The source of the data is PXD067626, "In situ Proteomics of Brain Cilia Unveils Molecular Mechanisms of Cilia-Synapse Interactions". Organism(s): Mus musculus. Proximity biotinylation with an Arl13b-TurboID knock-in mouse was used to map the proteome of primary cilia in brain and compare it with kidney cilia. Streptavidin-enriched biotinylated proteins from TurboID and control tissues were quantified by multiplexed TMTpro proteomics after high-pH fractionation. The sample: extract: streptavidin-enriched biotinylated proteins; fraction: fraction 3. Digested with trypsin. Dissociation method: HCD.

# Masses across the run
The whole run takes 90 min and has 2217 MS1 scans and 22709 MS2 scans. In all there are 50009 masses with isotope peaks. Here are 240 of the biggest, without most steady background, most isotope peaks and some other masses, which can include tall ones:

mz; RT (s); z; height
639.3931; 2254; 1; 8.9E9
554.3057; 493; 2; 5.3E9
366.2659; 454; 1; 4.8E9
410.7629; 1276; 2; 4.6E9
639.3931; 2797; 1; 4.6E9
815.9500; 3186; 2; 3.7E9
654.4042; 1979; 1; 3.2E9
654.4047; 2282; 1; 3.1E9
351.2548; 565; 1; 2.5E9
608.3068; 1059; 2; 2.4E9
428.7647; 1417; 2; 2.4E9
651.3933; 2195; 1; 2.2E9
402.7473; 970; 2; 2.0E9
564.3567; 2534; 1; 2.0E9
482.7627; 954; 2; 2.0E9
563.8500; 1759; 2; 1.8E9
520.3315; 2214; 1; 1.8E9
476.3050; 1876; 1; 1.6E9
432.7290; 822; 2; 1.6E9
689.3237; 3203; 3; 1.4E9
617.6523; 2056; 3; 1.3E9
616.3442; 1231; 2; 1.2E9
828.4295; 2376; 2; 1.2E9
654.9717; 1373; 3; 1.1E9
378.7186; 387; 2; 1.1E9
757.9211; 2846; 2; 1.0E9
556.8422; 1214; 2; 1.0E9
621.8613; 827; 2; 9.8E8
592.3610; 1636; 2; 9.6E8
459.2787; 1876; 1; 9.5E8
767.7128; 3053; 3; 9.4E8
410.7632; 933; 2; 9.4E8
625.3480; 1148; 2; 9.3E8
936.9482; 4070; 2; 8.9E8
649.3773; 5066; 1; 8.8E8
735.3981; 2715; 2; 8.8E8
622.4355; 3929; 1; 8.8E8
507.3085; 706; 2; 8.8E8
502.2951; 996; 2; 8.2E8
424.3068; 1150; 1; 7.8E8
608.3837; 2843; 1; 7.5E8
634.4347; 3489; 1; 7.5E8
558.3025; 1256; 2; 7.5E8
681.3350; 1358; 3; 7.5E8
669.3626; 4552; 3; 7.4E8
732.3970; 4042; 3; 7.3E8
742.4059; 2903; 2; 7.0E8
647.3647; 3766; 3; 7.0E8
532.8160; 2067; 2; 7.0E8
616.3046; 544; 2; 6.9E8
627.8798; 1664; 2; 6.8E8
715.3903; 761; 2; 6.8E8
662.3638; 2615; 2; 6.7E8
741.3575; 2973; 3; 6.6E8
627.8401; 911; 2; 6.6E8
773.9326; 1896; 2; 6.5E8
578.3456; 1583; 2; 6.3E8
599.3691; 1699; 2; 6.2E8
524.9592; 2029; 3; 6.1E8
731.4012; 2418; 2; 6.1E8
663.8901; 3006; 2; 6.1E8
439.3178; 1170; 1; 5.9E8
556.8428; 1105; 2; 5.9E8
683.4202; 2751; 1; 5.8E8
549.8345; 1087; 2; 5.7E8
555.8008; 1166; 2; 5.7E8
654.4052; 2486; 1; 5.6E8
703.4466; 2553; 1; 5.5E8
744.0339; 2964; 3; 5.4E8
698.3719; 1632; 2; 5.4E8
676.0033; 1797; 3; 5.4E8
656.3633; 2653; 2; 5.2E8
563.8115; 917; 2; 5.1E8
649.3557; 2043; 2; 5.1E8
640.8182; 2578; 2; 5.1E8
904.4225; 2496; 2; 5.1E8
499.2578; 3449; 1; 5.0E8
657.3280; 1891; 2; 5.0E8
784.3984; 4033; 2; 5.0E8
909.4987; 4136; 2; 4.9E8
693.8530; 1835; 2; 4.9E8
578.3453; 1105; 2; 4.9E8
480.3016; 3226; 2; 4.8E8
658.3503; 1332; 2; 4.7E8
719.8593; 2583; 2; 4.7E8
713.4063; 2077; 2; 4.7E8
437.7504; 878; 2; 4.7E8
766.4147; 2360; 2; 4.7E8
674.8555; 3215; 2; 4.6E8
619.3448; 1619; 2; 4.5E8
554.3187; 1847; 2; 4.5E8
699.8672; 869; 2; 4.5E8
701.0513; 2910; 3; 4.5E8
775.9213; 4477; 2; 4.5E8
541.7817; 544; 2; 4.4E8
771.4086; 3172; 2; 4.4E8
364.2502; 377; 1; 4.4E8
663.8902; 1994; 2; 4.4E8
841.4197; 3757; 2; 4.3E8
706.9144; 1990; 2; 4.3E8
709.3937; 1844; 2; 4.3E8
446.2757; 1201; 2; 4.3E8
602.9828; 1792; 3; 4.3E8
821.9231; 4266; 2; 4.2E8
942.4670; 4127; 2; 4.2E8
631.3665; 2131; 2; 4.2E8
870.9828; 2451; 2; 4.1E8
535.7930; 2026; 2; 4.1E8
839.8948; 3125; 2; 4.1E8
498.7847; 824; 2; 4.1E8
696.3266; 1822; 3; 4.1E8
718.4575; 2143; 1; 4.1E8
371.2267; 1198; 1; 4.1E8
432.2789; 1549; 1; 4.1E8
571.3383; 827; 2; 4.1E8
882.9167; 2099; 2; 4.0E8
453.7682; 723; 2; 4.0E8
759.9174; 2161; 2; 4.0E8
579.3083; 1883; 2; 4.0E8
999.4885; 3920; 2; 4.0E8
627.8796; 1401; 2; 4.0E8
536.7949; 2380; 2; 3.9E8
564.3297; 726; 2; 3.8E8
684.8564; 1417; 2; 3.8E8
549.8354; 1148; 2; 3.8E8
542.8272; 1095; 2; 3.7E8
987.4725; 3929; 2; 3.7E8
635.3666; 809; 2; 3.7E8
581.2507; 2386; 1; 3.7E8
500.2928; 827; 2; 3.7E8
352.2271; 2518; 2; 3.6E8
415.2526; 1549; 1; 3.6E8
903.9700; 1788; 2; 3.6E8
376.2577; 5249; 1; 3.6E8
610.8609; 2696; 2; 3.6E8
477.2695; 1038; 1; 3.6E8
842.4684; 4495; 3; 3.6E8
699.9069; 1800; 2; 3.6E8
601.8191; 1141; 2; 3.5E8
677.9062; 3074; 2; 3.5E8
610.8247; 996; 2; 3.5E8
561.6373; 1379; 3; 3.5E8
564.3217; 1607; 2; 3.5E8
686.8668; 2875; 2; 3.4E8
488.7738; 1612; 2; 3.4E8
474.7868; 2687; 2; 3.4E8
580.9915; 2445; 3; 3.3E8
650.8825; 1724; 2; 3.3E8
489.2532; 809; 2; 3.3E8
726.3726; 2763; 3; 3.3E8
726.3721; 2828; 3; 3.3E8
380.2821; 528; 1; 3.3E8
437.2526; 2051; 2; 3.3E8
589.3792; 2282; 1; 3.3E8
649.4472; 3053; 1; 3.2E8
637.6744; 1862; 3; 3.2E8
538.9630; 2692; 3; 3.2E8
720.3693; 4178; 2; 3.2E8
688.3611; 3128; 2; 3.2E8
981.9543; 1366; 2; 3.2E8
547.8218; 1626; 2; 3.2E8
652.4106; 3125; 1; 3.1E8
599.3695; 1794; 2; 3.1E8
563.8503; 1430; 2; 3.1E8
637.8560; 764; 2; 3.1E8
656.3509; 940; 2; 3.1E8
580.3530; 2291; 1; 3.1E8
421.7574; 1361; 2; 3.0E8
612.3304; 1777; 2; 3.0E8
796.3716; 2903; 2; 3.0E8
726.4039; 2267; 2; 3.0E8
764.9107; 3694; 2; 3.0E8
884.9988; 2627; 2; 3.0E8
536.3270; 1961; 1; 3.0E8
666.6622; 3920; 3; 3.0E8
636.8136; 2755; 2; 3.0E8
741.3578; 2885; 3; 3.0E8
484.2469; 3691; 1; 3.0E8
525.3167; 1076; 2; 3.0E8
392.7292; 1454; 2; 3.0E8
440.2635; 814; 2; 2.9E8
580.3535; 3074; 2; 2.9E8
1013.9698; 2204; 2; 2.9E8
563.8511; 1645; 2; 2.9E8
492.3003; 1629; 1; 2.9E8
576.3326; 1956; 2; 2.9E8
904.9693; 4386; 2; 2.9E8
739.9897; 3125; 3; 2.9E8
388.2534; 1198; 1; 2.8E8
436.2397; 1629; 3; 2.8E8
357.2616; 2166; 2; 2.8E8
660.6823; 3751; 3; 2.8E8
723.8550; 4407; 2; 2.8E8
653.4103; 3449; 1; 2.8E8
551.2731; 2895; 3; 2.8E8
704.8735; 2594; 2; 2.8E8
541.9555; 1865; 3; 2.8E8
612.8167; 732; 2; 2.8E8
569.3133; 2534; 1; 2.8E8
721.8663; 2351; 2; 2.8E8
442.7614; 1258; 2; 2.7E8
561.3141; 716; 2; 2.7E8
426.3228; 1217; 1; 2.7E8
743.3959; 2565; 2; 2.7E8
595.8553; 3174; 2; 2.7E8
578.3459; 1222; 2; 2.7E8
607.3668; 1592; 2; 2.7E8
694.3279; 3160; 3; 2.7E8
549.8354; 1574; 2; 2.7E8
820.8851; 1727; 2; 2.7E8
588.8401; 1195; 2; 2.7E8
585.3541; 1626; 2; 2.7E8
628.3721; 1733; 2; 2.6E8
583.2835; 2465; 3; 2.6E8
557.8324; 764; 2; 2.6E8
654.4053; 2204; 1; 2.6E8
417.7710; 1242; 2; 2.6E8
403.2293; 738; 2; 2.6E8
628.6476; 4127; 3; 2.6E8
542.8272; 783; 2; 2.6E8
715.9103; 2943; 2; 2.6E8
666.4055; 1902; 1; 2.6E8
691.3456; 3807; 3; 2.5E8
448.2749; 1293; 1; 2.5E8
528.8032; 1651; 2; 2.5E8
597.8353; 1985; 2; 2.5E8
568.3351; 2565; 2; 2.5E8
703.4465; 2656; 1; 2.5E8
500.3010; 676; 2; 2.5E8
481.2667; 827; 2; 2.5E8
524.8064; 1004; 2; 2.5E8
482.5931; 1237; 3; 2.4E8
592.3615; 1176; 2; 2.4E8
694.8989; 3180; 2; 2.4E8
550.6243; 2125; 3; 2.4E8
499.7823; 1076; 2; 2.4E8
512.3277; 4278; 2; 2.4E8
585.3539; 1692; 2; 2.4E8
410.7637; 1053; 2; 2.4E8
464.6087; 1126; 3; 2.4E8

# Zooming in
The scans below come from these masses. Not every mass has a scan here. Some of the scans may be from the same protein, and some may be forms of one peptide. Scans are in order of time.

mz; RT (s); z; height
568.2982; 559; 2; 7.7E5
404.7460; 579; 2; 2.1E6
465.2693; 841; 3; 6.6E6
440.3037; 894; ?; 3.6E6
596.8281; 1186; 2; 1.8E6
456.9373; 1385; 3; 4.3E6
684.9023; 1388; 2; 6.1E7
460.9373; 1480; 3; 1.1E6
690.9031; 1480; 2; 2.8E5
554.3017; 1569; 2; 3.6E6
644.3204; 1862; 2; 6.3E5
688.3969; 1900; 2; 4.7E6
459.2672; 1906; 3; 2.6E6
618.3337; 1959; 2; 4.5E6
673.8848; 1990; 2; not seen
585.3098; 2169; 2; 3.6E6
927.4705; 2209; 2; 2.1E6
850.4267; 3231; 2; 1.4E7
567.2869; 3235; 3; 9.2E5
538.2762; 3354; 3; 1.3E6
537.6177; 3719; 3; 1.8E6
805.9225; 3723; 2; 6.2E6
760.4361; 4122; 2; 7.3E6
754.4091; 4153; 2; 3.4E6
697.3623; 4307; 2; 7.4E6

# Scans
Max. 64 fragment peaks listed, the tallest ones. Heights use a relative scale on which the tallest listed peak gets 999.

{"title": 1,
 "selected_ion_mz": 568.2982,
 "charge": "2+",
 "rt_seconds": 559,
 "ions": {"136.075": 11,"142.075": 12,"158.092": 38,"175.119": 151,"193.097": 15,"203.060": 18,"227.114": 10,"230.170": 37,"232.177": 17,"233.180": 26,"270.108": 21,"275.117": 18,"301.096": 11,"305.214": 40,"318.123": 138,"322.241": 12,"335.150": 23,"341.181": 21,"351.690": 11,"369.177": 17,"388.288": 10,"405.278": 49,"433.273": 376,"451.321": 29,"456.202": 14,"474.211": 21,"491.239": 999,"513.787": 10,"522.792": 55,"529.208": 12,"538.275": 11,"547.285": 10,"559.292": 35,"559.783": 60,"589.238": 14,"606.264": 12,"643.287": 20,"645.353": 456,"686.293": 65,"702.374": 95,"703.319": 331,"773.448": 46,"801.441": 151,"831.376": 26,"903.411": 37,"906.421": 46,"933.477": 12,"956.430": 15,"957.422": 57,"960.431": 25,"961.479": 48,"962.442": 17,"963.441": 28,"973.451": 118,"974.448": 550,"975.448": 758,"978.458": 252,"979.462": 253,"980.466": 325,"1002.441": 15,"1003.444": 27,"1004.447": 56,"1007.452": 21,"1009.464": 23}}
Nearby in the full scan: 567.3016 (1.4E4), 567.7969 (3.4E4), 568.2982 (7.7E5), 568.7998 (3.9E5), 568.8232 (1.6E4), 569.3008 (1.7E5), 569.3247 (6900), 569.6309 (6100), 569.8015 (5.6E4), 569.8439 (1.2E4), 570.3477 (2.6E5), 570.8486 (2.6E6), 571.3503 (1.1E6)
Leading candidate: (tmtpro)-QPN(deam)GVC(cam)R
Chance of being right: 0.99
Also possible: -
Peaks accounted for:
y1-NH3	158.092
y1	175.119
internal PN(deam)G	270.108
cleaved tag	305.214
y2-NH3	318.123
y2	335.150
internal PN(deam)GV	369.177
a1	405.278
b1	433.273
y4-NH3	474.211
y4	491.239
internal PN(deam)GVC(cam)	529.208
p-H2O++	559.292
p-NH3++	559.783
y5-NH3	589.238
y5	606.264
b3	645.353
y6-NH3	686.293
b4	702.374
y6	703.319
a5	773.448
b5	801.441
a6	933.477
b6	961.479

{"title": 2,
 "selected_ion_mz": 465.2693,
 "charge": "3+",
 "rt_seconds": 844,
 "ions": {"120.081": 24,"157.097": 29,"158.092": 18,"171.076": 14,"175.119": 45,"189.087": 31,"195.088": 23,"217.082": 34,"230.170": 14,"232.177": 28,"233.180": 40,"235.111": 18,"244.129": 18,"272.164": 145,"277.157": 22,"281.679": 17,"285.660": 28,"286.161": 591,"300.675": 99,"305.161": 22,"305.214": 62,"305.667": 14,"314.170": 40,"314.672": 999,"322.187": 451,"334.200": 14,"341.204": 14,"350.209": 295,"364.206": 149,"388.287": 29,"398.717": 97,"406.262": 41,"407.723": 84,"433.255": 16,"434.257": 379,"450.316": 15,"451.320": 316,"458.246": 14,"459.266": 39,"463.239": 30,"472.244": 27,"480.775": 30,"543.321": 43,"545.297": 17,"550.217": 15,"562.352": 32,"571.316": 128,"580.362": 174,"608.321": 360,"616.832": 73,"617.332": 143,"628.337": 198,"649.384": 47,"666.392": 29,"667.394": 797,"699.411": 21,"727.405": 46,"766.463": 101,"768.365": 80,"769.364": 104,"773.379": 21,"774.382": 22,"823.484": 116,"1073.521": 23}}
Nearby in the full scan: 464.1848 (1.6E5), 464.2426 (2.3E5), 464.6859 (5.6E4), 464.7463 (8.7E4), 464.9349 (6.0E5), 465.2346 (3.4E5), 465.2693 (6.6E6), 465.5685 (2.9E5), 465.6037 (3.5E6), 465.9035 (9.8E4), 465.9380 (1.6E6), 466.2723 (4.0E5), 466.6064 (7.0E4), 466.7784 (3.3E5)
Leading candidate: (tmtpro)-EHGVSEK(tmtpro)
Chance of being right: 0.99
Also possible: -
Peaks accounted for:
internal GV	157.097
internal SE-CO	189.087
internal HG	195.088
internal SE	217.082
internal GVS	244.129
b2-H2O++	277.157
y2-H2O++	281.679
b2++	286.161
cleaved tag	305.214
b3-H2O++	305.667
b3++	314.672
y3++	334.200
b4++	364.206
b5-H2O++	398.717
a1	406.262
b5++	407.723
b1	434.257
y1	451.320
p-H2O+++	459.266
b6-H2O++	463.239
b6++	472.244
y6++	480.775
a2	543.321
y2-H2O	562.352
b2	571.316
y2	580.362
b3	628.337
y3-H2O	649.384
y3	667.394
a4	699.411
b4	727.405
y4	766.463
y5	823.484

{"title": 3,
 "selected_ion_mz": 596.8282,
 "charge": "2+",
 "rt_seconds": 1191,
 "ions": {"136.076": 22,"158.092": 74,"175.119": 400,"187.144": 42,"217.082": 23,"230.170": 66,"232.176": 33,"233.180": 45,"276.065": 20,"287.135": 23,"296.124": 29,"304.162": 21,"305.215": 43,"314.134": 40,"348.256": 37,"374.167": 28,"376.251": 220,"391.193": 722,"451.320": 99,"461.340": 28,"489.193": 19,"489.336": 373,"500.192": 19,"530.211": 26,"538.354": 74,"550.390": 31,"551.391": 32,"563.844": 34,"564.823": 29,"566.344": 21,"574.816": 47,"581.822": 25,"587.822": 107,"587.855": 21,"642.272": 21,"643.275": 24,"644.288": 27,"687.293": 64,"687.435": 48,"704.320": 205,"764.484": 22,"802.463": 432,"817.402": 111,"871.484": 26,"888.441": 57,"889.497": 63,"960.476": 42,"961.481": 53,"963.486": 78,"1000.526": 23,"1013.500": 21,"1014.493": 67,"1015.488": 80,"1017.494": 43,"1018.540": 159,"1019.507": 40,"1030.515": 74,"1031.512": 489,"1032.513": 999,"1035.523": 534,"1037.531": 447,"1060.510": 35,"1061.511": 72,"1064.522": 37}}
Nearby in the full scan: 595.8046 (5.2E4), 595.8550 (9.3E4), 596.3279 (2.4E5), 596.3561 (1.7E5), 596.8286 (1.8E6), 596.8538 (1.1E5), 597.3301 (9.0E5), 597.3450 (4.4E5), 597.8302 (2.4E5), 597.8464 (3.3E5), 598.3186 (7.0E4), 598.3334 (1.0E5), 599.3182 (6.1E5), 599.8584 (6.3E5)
Leading candidate: (tmtpro)-ALPTDSER
Chance of being right: 0.99
Also possible: -
Peaks accounted for:
y1-NH3	158.092
y1	175.119
internal TD	217.082
y2-NH3	287.135
internal PTD-H2O	296.124
y2	304.162
cleaved tag	305.215
internal PTD	314.134
a1	348.256
y3-NH3	374.167
b1	376.251
y3	391.193
a2	461.340
y4-NH3	489.193
b2	489.336
internal PTDSE	530.211
p-H2O++	587.822
y6-NH3	687.293
b4	687.435
y6	704.320
b5	802.463
y7	817.402
b6-H2O	871.484
b6	889.497
b7-H2O	1000.526
b7	1018.540

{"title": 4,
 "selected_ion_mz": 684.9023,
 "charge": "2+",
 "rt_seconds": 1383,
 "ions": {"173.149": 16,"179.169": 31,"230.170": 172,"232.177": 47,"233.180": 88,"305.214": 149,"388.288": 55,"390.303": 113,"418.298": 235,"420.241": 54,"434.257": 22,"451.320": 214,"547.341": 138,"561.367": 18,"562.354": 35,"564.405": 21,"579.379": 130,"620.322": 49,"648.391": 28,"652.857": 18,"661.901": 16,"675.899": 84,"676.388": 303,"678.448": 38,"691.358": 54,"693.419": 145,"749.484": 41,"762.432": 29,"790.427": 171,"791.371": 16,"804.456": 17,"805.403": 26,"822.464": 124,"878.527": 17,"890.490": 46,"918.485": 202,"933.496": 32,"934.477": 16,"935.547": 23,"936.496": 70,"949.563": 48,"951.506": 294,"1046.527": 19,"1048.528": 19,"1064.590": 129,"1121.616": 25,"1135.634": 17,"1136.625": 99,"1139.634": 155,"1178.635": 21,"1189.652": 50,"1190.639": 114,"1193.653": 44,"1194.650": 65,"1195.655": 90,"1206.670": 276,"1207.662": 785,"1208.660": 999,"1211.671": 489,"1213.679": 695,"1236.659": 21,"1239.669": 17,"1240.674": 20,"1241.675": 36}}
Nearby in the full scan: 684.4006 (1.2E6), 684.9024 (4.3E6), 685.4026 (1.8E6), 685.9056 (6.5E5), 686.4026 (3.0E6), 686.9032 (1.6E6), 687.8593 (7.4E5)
Leading candidate: (tmtpro)-DAEAVQK(tmtpro)
Chance of being right: 0.99
Also possible: -
Peaks accounted for:
cleaved tag	305.214
b1	420.241
y1	451.320
y2-H2O	561.367
y2-NH3	562.354
y2	579.379
b3	620.322
p-H2O++	675.899
p-NH3++	676.388
y3	678.448
b4	691.358
y4	749.484
a5	762.432
b5	790.427
y5	878.527
a6	890.490
b6	918.485
y6	949.563

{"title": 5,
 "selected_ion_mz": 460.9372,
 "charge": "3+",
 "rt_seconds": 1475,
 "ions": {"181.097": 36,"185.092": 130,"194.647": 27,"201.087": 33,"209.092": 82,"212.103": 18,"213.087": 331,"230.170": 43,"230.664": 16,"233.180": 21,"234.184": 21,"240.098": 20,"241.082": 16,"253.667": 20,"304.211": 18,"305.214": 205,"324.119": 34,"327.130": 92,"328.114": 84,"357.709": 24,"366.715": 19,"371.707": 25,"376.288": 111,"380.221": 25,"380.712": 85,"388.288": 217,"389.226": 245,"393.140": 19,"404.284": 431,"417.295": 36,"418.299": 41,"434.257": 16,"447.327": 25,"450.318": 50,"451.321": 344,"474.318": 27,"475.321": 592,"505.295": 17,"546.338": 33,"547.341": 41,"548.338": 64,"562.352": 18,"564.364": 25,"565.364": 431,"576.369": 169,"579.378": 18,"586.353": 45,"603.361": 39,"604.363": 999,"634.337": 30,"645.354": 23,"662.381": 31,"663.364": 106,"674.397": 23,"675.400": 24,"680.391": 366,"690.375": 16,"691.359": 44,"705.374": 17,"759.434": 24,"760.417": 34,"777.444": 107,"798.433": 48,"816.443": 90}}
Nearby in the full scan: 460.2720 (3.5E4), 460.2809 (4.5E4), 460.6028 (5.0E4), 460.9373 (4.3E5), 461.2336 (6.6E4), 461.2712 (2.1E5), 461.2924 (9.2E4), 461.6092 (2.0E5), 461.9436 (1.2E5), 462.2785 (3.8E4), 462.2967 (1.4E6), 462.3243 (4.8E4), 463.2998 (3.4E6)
Leading candidate: (tmtpro)-VAEPDNK(tmtpro)
Chance of being right: 0.99
Also possible: -
Peaks accounted for:
internal PD-CO	185.092
internal AE	201.087
internal PD	213.087
cleaved tag	305.214
internal PDN	327.130
a1	376.288
y4-H2O++	380.221
y4-NH3++	380.712
y4++	389.226
b1	404.284
a2	447.327
y1	451.321
b2	475.321
y2-NH3	548.338
y2	565.364
a3	576.369
b3-H2O	586.353
b3	604.363
y3-H2O	662.381
y3-NH3	663.364
y3	680.391
y4-H2O	759.434
y4-NH3	760.417
y4	777.444
b5-H2O	798.433
b5	816.443

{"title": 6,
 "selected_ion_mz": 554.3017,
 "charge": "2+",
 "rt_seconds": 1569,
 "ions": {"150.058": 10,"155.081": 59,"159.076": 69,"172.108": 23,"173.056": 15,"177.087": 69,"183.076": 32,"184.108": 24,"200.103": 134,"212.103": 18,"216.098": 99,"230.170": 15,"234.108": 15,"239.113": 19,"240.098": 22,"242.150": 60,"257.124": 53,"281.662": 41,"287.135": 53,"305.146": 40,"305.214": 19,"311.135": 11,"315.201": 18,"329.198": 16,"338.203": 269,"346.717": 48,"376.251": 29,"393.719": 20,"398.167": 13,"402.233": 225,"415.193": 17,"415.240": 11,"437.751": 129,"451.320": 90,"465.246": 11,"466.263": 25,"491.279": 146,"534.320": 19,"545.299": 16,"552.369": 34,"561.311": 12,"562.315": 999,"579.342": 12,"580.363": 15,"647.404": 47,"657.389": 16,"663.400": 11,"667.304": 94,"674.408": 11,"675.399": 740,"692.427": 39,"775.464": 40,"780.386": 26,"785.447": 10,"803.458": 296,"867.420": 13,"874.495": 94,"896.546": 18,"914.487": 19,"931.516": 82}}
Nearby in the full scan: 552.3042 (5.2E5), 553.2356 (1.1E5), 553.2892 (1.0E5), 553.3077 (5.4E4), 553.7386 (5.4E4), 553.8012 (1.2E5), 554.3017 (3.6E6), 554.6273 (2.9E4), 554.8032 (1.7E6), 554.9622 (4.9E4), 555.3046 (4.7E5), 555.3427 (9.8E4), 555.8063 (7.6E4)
Leading candidate: (tmtpro)-ADALQAGAS
Chance of being right: 0.99
Also possible: -
Peaks accounted for:
y2-H2O	159.076
internal QA-CO	172.108
y2	177.087
internal QA	200.103
y3-H2O	216.098
y3	234.108
internal LQ	242.150
internal QAG	257.124
y4-H2O	287.135
y4	305.146
cleaved tag	305.214
b1	376.251
y5-H2O	415.193
b2	491.279
a3	534.320
p-H2O++	545.299
b3	562.315
a4	647.404
b4-H2O	657.389
b4	675.399
a5	775.464
b5-H2O	785.447
b5	803.458
b6	874.495
b7-NH3	914.487
b7	931.516

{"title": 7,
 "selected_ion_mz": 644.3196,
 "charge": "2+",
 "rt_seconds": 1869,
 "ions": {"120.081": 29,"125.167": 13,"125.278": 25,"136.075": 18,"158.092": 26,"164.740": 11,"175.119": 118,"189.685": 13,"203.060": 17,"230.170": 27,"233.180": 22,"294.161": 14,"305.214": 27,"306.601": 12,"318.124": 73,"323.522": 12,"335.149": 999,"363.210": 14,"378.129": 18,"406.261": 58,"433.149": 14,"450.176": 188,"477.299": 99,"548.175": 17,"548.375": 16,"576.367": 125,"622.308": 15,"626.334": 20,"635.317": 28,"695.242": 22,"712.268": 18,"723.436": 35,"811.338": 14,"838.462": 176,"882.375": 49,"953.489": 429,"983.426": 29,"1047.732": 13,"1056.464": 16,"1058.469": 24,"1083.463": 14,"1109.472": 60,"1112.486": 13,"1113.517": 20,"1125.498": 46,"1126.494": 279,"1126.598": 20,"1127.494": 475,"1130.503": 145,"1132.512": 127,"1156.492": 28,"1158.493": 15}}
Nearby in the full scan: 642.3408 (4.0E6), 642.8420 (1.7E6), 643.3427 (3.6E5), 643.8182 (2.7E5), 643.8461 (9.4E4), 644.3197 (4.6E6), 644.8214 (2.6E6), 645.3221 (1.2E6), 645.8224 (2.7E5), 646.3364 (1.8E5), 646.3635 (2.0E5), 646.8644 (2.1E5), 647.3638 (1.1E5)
Leading candidate: (tmtpro)-TAVFDDC(cam)R
Chance of being right: 0.99
Also possible: -
Peaks accounted for:
immonium F	120.081
y1-NH3	158.092
y1	175.119
cleaved tag	305.214
y2-NH3	318.124
y2	335.149
internal FDD	378.129
b1	406.261
y3-NH3	433.149
y3	450.176
b2	477.299
y4-NH3	548.175
a3	548.375
b3	576.367
p-H2O++	635.317
y5-NH3	695.242
y5	712.268
b4	723.436
y6	811.338
b5	838.462
y7	882.375
b6	953.489
b7	1113.517

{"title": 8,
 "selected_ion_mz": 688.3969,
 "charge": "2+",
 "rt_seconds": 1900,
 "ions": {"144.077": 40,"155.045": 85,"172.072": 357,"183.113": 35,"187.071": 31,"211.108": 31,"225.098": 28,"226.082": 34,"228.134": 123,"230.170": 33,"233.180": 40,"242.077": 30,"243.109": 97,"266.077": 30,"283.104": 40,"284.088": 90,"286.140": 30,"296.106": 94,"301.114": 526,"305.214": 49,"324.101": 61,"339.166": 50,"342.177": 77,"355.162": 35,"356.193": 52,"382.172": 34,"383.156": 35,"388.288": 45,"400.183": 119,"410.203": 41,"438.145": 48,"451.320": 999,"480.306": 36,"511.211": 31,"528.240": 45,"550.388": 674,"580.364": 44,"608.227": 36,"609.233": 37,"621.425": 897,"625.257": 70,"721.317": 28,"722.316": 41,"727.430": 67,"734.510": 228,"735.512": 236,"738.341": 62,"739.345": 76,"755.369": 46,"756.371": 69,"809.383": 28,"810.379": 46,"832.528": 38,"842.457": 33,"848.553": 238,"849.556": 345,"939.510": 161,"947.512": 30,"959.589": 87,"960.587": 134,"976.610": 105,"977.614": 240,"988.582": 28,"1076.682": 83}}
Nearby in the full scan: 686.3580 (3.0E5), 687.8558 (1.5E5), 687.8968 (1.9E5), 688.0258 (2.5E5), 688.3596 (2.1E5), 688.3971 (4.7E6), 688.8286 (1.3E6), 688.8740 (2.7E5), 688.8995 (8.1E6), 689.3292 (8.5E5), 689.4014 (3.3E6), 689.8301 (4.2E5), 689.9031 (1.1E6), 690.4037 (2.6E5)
Leading candidate: NGEVQNLAVK(tmtpro)
Chance of being right: 0.99
Also possible: -
Peaks accounted for:
a2	144.077
b2-NH3	155.045
b2	172.072
internal GE	187.071
internal VQ	228.134
internal QN	243.109
b3-H2O	283.104
b3-NH3	284.088
internal GEV	286.140
b3	301.114
cleaved tag	305.214
internal VQN	342.177
internal QNL	356.193
b4-H2O	382.172
b4-NH3	383.156
b4	400.183
y1	451.320
b5-NH3	511.211
b5	528.240
y2	550.388
y3	621.425
b6-NH3	625.257
y4	734.510
b7-NH3	738.341
b7	755.369
b8-NH3	809.383
y5	848.553
y6-NH3	959.589
y6	976.610

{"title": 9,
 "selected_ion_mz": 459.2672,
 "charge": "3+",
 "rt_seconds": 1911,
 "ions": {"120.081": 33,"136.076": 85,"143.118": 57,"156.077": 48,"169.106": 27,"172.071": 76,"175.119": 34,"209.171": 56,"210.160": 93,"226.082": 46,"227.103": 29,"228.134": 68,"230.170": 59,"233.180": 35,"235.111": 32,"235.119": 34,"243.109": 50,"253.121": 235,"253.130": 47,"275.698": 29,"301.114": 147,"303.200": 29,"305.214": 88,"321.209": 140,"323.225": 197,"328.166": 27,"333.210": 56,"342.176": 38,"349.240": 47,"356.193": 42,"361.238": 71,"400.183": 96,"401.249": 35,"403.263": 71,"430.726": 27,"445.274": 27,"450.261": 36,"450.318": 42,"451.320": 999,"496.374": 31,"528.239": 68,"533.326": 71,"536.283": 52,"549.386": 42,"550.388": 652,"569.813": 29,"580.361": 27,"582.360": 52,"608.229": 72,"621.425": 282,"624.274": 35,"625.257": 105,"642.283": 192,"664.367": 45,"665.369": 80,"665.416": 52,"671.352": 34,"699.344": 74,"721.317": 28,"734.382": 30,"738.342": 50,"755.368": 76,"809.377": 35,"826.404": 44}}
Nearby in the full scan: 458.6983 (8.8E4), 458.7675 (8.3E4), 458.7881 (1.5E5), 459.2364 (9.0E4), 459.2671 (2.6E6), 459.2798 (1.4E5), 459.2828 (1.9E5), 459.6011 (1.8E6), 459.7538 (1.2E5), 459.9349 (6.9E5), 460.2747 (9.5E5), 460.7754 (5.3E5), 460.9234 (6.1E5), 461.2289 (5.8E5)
The same neutral mass as scan 8, at another charge and at about the same time. Shared peaks include scan 8's b2, b3, b4, b5, b7, y1, y2 and y3.
Leading candidate: NGEVQNLAVK(tmtpro)
Chance of being right: 0.99
Also possible: -
Peaks accounted for:
b2	172.071
internal VQ	228.134
internal QN	243.109
y2++	275.698
b3	301.114
cleaved tag	305.214
internal VQN	342.176
internal QNL	356.193
b4	400.183
y1	451.320
b5	528.239
y2	550.388
y3	621.425
b6-H2O	624.274
b6-NH3	625.257
b6	642.283
b7-NH3	738.342
b7	755.368
b8-NH3	809.377
b8	826.404

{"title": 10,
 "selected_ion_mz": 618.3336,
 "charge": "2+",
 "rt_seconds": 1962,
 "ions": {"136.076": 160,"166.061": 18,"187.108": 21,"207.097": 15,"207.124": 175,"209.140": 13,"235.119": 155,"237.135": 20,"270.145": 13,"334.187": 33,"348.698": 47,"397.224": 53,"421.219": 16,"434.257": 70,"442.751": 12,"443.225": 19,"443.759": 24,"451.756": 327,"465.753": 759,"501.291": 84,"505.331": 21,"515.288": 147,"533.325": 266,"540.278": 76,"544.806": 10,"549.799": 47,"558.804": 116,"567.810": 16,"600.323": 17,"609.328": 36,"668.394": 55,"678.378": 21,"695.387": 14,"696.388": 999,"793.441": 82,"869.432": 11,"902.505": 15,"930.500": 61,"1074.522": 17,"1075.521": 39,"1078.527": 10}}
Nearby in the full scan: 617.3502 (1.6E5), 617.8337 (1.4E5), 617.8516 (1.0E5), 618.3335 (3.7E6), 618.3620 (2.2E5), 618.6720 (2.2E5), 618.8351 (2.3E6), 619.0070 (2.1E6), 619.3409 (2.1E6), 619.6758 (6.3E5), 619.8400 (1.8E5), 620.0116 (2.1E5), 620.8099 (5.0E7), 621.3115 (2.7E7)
Leading candidate: (tmtpro)-EVYPHVST
Chance of being right: 0.99
Also possible: -
Peaks accounted for:
immonium Y	136.076
internal VS	187.108
y2	207.097
internal PH-CO	207.124
internal HV-CO	209.140
internal PH	235.119
internal HV	237.135
internal PHV	334.187
internal PHVS	421.219
b1	434.257
y4	443.225
b5++	465.753
a2	505.331
b6++	515.288
b2	533.325
y5	540.278
b7-H2O++	549.799
b7++	558.804
p-H2O++	609.328
a3	668.394
b3-H2O	678.378
b3	696.388
b4	793.441
a5	902.505
b5	930.500

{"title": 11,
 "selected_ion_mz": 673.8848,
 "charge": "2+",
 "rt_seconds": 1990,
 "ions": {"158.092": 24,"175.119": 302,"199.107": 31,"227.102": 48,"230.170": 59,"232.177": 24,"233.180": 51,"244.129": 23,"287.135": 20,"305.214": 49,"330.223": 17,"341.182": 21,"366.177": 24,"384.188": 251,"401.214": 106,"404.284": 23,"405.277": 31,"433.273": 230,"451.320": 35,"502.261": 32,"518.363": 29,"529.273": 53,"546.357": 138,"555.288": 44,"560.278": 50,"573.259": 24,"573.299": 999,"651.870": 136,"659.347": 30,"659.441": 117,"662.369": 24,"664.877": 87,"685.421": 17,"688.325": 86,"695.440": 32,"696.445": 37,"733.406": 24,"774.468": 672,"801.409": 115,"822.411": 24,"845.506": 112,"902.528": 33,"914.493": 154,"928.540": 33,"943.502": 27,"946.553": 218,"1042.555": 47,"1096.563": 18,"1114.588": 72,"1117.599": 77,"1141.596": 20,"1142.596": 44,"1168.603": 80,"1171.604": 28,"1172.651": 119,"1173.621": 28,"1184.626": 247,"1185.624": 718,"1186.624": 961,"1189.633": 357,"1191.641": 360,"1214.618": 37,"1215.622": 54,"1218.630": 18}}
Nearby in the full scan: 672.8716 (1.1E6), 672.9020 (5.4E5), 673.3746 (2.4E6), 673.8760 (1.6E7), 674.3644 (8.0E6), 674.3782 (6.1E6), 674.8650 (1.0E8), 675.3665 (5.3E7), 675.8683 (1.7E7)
Leading candidate: (tmtpro)-QIIDATPER
Chance of being right: 0.99
Also possible: -
Peaks accounted for:
y1-NH3	158.092
y1	175.119
internal TP	199.107
internal PE	227.102
y2-NH3	287.135
cleaved tag	305.214
y3-NH3	384.188
y3	401.214
a1	405.277
b1	433.273
y4	502.261
a2	518.363
b2	546.357
y5-H2O	555.288
y5	573.299
b3	659.441
p-H2O++	664.877
y6	688.325
b4	774.468
y7	801.409
b5	845.506
y8	914.493
b6-H2O	928.540
b6	946.553
b8	1172.651

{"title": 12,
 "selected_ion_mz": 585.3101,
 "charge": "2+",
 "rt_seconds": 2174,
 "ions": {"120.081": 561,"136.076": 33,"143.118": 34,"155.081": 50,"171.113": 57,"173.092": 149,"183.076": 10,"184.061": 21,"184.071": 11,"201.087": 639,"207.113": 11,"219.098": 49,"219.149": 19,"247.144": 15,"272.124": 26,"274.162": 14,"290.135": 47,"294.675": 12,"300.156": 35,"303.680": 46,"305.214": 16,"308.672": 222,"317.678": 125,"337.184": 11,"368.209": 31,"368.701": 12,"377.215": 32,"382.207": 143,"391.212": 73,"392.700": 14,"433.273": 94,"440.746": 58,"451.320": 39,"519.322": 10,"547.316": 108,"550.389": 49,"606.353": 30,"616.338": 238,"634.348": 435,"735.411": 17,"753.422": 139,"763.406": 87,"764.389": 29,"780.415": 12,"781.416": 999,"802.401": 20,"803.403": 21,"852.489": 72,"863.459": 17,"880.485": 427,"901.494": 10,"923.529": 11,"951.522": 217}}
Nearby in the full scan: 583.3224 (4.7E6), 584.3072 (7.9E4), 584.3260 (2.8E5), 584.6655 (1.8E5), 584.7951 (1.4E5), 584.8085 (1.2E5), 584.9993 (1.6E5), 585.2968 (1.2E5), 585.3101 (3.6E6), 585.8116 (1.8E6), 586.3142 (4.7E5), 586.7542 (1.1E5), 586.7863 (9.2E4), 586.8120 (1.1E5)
Leading candidate: (tmtpro)-QNSFVAEA
Chance of being right: 0.99
Also possible: -
Peaks accounted for:
immonium F	120.081
internal VA-CO	143.118
internal VA	171.113
y2-H2O	201.087
y2	219.098
internal FV-CO	219.149
internal FV	247.144
y3-H2O	272.124
y3	290.135
internal VAE	300.156
cleaved tag	305.214
b1	433.273
a2	519.322
b2	547.316
a3	606.353
b3-H2O	616.338
b3	634.348
a4	753.422
b4-H2O	763.406
b4-NH3	764.389
b4	781.416
a5	852.489
b5-NH3	863.459
b5	880.485
a6	923.529
b6	951.522

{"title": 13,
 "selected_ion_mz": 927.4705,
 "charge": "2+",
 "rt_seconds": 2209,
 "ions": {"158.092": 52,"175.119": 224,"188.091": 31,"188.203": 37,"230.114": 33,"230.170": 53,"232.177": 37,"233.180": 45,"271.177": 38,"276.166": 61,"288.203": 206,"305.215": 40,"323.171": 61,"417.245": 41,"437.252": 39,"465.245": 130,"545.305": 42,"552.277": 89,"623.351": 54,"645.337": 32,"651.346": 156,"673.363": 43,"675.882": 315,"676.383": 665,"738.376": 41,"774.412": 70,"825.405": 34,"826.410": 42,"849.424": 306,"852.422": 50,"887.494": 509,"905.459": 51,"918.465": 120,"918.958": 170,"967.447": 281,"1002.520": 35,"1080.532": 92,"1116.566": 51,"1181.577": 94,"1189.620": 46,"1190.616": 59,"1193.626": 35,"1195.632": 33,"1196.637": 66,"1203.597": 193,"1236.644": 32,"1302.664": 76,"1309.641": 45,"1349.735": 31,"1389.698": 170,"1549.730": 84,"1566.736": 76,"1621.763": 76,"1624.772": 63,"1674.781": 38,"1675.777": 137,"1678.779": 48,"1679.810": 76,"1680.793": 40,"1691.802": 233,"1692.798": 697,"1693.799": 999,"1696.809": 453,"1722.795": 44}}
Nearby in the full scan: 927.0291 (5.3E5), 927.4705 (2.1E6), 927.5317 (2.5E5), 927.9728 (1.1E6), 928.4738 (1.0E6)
Leading candidate: (tmtpro)-C(cam)SVSNDLTQQEIR
Chance of being right: 0.99
Also possible: -
Peaks accounted for:
y1-NH3	158.092
y1	175.119
internal TQ	230.114
y2-NH3	271.177
y2	288.203
cleaved tag	305.215
y3	417.245
a1	437.252
b1	465.245
y4	545.305
b2	552.277
a3	623.351
b3	651.346
y5	673.363
b4	738.376
y6	774.412
b5	852.422
y7	887.494
p-H2O++	918.465
p-NH3++	918.958
b6	967.447
y8	1002.520
b7	1080.532
y9	1116.566
b8	1181.577
y10	1203.597
y11	1302.664
b9	1309.641
y12	1389.698
b11	1566.736
b12	1679.810

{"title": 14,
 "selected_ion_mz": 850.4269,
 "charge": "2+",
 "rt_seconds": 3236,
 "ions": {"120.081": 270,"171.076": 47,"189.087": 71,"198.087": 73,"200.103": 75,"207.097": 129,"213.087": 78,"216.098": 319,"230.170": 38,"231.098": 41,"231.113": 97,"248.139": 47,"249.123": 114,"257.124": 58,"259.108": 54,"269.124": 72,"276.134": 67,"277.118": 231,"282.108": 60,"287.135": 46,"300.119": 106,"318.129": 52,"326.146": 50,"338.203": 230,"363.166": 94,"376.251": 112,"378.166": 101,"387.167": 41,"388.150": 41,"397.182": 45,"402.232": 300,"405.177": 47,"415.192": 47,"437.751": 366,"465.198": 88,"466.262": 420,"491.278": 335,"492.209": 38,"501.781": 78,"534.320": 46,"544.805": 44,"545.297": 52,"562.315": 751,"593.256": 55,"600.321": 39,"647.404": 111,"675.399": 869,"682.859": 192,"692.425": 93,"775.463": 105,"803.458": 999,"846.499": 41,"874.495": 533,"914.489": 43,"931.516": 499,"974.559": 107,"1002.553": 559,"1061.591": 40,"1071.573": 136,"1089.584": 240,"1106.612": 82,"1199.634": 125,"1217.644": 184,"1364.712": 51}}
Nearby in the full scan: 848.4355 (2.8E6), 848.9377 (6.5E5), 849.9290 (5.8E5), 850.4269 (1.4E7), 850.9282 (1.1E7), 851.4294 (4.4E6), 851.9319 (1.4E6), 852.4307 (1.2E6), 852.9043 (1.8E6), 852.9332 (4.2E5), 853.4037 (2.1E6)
Relative to scan 6, this peptide measures about 592.25 Da heavier. Recurring here: scan 6's b1, b2, b3, b4, b5, b6 and b7.
Leading candidate: (tmtpro)-ADALQAGASQFETS
Chance of being right: 0.99
Also possible: -
Peaks accounted for:
immonium F	120.081
y2-H2O	189.087
internal SQ-H2O	198.087
internal QA	200.103
y2	207.097
internal ET-H2O	213.087
internal SQ	216.098
internal ET	231.098
internal QF-CO	248.139
internal FE-CO	249.123
internal QAG	257.124
internal FE-H2O	259.108
internal ASQ-H2O	269.124
internal QF	276.134
internal FE	277.118
internal ASQ	287.135
y3-H2O	318.129
internal SQF	363.166
b1	376.251
internal FET	378.166
internal QFE-H2O	387.167
internal QFE	405.177
y4-H2O	465.198
b2	491.278
internal SQFE	492.209
a3	534.320
b3	562.315
y5-H2O	593.256
a4	647.404
b4	675.399
a5	775.463
b5	803.458
a6	846.499
b6	874.495
b7-NH3	914.489
b7	931.516
a8	974.559
b8	1002.553
a9	1061.591
b9-H2O	1071.573
b9	1089.584
b10-H2O	1199.634
b10	1217.644
b11	1364.712

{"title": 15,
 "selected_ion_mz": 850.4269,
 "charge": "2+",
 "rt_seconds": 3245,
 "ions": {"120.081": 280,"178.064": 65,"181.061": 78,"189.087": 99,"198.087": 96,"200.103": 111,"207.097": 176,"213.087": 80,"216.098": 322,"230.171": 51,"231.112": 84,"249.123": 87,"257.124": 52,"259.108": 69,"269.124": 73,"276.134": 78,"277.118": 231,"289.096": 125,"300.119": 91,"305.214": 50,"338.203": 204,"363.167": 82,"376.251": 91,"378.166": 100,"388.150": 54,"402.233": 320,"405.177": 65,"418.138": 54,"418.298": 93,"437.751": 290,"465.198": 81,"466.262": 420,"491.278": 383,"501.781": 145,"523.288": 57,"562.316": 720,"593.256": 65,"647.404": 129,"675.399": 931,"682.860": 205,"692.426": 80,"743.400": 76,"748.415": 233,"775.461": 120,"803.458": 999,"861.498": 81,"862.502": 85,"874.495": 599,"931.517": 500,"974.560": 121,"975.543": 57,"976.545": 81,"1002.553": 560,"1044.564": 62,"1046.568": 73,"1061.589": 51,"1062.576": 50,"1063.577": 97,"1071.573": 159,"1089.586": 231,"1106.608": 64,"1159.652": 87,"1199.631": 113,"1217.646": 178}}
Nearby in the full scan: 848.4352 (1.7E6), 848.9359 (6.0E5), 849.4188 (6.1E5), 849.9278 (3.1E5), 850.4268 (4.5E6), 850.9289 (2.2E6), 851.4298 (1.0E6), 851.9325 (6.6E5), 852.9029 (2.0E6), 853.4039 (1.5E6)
The same precursor as scan 14 and at about the same time. Shared peaks include scan 14's b4, b5, b6, b7, b8, b9, b10 and y2.
Leading candidate: (tmtpro)-ADALQAGASQFETS
Chance of being right: 0.99
Also possible: -
Peaks accounted for:
immonium F	120.081
y2-H2O	189.087
internal SQ-H2O	198.087
internal QA	200.103
y2	207.097
internal SQ	216.098
internal FE-CO	249.123
internal QAG	257.124
internal FE-H2O	259.108
internal QF	276.134
internal FE	277.118
cleaved tag	305.214
internal SQF	363.167
b1	376.251
internal FET	378.166
internal QFE	405.177
y4-H2O	465.198
b2	491.278
b3	562.316
y5-H2O	593.256
a4	647.404
b4	675.399
a5	775.461
b5	803.458
b6	874.495
b7	931.517
a8	974.560
b8	1002.553
a9	1061.589
b9-H2O	1071.573
b9	1089.586
b10-H2O	1199.631
b10	1217.646

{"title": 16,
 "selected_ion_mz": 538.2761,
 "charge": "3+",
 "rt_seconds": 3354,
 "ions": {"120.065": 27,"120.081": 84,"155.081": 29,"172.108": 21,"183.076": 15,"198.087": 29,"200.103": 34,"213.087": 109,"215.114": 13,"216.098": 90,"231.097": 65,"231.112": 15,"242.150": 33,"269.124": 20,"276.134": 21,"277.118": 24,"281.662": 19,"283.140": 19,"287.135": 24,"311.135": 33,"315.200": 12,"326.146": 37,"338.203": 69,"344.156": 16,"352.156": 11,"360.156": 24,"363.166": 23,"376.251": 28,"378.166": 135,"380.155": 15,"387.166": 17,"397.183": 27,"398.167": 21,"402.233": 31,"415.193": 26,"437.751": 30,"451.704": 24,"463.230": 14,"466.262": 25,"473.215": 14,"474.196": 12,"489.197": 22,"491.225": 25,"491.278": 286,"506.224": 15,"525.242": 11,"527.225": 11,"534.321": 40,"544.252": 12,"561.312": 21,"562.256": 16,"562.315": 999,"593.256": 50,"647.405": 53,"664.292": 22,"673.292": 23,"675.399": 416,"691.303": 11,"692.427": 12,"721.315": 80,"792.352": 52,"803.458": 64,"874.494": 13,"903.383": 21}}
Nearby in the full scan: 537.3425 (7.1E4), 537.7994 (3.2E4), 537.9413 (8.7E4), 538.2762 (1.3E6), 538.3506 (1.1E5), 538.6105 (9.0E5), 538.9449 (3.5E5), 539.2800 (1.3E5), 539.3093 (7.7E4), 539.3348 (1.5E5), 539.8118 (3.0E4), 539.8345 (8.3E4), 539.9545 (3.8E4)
Against scan 14, the neutral mass is about 87.03 Da lighter. Recurring here: scan 14's b1, b2, b3, b4, b5 and b6. Moved by the same mass: that scan's y2 to 120.065 (y1 here).
Leading candidate: (tmtpro)-ADALQAGASQFET
Chance of being right: 0.99
Also possible: -
Peaks accounted for:
y1	120.065
immonium F	120.081
internal QA-CO	172.108
internal SQ-H2O	198.087
internal QA	200.103
internal SQ	216.098
y2-H2O	231.097
internal LQ	242.150
internal ASQ-H2O	269.124
internal QF	276.134
internal FE	277.118
internal ASQ	287.135
internal GASQ	344.156
internal SQF	363.166
b1	376.251
y3-H2O	378.166
b2	491.278
y4-H2O	506.224
a3	534.321
b3	562.315
y5-H2O	593.256
a4	647.405
y6-H2O	664.292
b4	675.399
y7-H2O	721.315
y8-H2O	792.352
b5	803.458
b6	874.494

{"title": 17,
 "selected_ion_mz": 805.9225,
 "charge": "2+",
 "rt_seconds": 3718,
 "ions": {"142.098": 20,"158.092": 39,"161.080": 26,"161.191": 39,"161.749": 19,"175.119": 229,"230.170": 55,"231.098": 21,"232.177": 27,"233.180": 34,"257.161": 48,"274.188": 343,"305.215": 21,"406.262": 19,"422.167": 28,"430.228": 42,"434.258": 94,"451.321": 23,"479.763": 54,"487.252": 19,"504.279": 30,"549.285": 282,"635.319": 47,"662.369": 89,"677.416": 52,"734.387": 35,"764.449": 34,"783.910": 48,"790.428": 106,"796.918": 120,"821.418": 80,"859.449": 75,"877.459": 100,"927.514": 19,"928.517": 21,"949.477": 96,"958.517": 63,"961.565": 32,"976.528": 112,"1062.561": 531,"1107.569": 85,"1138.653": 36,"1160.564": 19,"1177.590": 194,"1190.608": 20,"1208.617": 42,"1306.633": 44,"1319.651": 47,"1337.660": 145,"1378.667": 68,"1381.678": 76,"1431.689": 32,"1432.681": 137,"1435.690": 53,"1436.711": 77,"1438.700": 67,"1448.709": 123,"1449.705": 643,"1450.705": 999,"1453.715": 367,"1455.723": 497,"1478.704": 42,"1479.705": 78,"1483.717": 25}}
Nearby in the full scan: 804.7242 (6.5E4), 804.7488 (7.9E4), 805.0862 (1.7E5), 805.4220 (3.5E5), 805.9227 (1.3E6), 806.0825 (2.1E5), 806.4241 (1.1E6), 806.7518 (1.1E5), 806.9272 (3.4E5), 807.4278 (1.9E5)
Leading candidate: (tmtpro)-EDIQSVMTEVR
Chance of being right: 0.99
Also possible: -
Peaks accounted for:
y1-NH3	158.092
y1	175.119
internal TE	231.098
y2-NH3	257.161
y2	274.188
cleaved tag	305.215
a1	406.262
b1	434.258
y4-NH3	487.252
y4	504.279
b2	549.285
y5	635.319
b3	662.369
y6	734.387
b4	790.428
p-H2O++	796.918
y7	821.418
b5-H2O	859.449
b5	877.459
y8	949.477
b6-H2O	958.517
b6	976.528
y9	1062.561
b7	1107.569
y10-NH3	1160.564
y10	1177.590
b8-H2O	1190.608
b8	1208.617
b9-H2O	1319.651
b9	1337.660

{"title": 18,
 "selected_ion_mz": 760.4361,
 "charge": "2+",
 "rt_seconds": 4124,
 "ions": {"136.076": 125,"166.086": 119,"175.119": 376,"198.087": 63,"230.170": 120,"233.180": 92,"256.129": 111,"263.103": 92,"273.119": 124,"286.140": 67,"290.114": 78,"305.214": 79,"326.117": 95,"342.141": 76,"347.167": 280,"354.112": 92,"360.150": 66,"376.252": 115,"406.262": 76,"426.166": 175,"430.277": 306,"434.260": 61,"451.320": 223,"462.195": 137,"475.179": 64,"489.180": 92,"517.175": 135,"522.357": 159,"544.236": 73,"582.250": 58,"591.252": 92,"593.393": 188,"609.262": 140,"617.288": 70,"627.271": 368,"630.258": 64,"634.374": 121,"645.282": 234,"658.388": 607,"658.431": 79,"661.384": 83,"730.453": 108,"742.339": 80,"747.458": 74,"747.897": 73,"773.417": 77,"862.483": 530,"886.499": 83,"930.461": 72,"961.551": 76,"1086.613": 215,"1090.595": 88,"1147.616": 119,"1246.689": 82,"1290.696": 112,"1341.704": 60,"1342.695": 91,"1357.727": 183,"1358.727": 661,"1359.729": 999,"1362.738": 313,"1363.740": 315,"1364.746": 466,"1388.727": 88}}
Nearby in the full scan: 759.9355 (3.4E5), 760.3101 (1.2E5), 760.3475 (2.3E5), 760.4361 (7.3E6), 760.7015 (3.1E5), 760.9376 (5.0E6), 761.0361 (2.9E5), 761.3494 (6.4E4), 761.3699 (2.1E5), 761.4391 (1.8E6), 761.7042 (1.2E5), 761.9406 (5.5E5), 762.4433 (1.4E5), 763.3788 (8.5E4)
Leading candidate: (tmtpro)-ESIIDVEGVVR
Chance of being right: 0.99
Also possible: -
Peaks accounted for:
y1	175.119
internal VEG	286.140
cleaved tag	305.214
a1	406.262
y4	430.277
b1	434.260
b3	634.374
y6	658.388
b4	747.458
y7	773.417
b5	862.483
y8	886.499
b6	961.551
y10	1086.613
b7	1090.595
b8	1147.616
b9	1246.689

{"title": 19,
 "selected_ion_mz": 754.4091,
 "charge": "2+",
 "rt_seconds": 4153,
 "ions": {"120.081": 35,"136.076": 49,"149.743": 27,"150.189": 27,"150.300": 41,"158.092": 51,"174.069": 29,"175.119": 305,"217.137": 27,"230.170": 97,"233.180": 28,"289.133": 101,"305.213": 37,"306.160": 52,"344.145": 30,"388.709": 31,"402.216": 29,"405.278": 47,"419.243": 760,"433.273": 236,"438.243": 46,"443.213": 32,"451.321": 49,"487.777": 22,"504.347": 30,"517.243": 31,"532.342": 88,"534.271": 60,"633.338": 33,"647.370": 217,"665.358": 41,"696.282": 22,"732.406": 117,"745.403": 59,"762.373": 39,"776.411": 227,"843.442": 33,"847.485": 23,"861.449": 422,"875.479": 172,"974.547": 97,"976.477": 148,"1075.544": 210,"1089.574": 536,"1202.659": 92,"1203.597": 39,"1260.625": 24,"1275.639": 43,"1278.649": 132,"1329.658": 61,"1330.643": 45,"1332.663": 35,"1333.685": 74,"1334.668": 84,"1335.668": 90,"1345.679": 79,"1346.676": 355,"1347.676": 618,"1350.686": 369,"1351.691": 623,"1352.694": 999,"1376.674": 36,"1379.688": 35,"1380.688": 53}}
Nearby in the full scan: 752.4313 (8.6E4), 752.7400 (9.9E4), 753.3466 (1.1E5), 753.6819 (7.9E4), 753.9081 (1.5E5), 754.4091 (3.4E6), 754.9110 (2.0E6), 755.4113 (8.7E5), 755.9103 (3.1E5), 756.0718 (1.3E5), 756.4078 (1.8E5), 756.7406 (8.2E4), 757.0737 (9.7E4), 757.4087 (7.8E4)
Leading candidate: (tmtpro)-QVDEVVDIMR
Chance of being right: 0.99
Also possible: -
Peaks accounted for:
y1-NH3	158.092
y1	175.119
y2-NH3	289.133
cleaved tag	305.213
y2	306.160
internal VDE	344.145
y3-NH3	402.216
a1	405.278
y3	419.243
b1	433.273
internal VDEV	443.213
a2	504.347
y4-NH3	517.243
b2	532.342
y4	534.271
y5	633.338
b3	647.370
y6	732.406
p-H2O++	745.403
b4	776.411
y7-H2O	843.442
a5	847.485
y7	861.449
b5	875.479
b6	974.547
y8	976.477
y9	1075.544
b7	1089.574
b8	1202.659

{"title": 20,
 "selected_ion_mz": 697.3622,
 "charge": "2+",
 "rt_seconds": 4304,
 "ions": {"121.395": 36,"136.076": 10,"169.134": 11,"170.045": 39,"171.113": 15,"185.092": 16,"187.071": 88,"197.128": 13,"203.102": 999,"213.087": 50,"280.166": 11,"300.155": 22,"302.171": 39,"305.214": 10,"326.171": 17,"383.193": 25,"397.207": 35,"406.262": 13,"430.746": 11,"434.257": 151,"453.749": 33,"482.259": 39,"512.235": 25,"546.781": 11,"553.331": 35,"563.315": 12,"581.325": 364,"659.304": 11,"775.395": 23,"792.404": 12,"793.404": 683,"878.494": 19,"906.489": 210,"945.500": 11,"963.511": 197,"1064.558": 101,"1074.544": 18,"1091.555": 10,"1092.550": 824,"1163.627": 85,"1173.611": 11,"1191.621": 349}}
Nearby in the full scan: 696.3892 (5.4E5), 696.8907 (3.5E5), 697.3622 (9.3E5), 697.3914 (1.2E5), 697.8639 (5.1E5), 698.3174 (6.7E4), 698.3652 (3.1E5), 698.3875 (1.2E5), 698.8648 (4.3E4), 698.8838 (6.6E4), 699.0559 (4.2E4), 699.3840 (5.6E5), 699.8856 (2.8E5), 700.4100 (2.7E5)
Leading candidate: (tmtpro)-EFPDLGEVPS
Chance of being right: 0.99
Also possible: -
Peaks accounted for:
internal VP-CO	169.134
internal LG	171.113
y2-H2O	185.092
internal GE	187.071
internal VP	197.128
y2	203.102
internal PD	213.087
internal LGE	300.155
y3	302.171
cleaved tag	305.214
internal PDL	326.171
internal PDLG	383.193
a1	406.262
b1	434.257
internal PDLGE	512.235
a2	553.331
b2-H2O	563.315
b2	581.325
b4-H2O	775.395
b4	793.404
a5	878.494
b5	906.489
b6-H2O	945.500
b6	963.511
a7	1064.558
b7-H2O	1074.544
b7	1092.550
a8	1163.627
b8-H2O	1173.611
b8	1191.621

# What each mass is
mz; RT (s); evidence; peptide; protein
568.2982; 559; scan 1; (tmtpro)-QPN(deam)GVC(cam)R; Nckipsd
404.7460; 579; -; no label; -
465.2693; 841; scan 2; (tmtpro)-EHGVSEK(tmtpro); Focad
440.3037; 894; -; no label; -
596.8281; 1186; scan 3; (tmtpro)-ALPTDSER; Atg4b
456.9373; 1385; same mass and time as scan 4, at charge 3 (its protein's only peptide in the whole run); (tmtpro)-DAEAVQK(tmtpro); Tomm20 (rests on one peptide)
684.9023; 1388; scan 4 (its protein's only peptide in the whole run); (tmtpro)-DAEAVQK(tmtpro); Tomm20 (rests on one peptide)
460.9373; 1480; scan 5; (tmtpro)-VAEPDNK(tmtpro); Top1 (or a close relative)
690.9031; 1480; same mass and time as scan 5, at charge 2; (tmtpro)-VAEPDNK(tmtpro); Top1 (or a close relative)
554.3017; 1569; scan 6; (tmtpro)-ADALQAGAS; Vamp2 (or a close relative)
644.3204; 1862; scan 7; (tmtpro)-TAVFDDC(cam)R; Stxbp3
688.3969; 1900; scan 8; NGEVQNLAVK(tmtpro); Cand1
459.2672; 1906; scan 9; NGEVQNLAVK(tmtpro); Cand1
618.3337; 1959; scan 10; (tmtpro)-EVYPHVST; Cand1
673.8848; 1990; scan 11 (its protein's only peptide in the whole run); (tmtpro)-QIIDATPER; Camta2 (rests on one peptide)
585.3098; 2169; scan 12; (tmtpro)-QNSFVAEA; Copb1
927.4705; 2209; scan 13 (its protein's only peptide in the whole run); (tmtpro)-C(cam)SVSNDLTQQEIR; Ksr1 (rests on one peptide)
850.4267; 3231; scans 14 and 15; (tmtpro)-ADALQAGASQFETS; Vamp2 (or a close relative)
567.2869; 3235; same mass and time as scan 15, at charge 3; (tmtpro)-ADALQAGASQFETS; Vamp2 (or a close relative)
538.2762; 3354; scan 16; (tmtpro)-ADALQAGASQFET; Vamp2 (or a close relative)
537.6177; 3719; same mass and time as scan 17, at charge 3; (tmtpro)-EDIQSVMTEVR; Copb1
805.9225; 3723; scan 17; (tmtpro)-EDIQSVMTEVR; Copb1
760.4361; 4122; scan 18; (tmtpro)-ESIIDVEGVVR; Dars1
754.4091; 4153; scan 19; (tmtpro)-QVDEVVDIMR; Vamp2 (or a close relative)
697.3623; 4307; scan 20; (tmtpro)-EFPDLGEVPS; Nckipsd

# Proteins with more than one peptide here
- Scans 1 and 20: 2 peptides of NCK-interacting protein with SH3 domain (Nckipsd, Q9ESJ4). These scans cover residues 133-139 and 705-714 of its 714 residues.
- Scans 6, 14, 15, 16 and 19: 4 peptides of Vesicle-associated membrane protein 2 (Vamp2, P63044). These scans cover residues 38-47 and 67-80 of its 116 residues. Each could also come from a close relative.
- Scans 8, 9 and 10: 2 peptides of Cullin-associated NEDD8-dissociated protein 1 (Cand1, Q6ZQ38). These scans cover residues 61-70 and 289-296 of its 1230 residues.
- Scans 12 and 17: 2 peptides of Coatomer subunit beta (Copb1, Q9JIF7). These scans cover residues 470-480 and 578-585 of its 953 residues.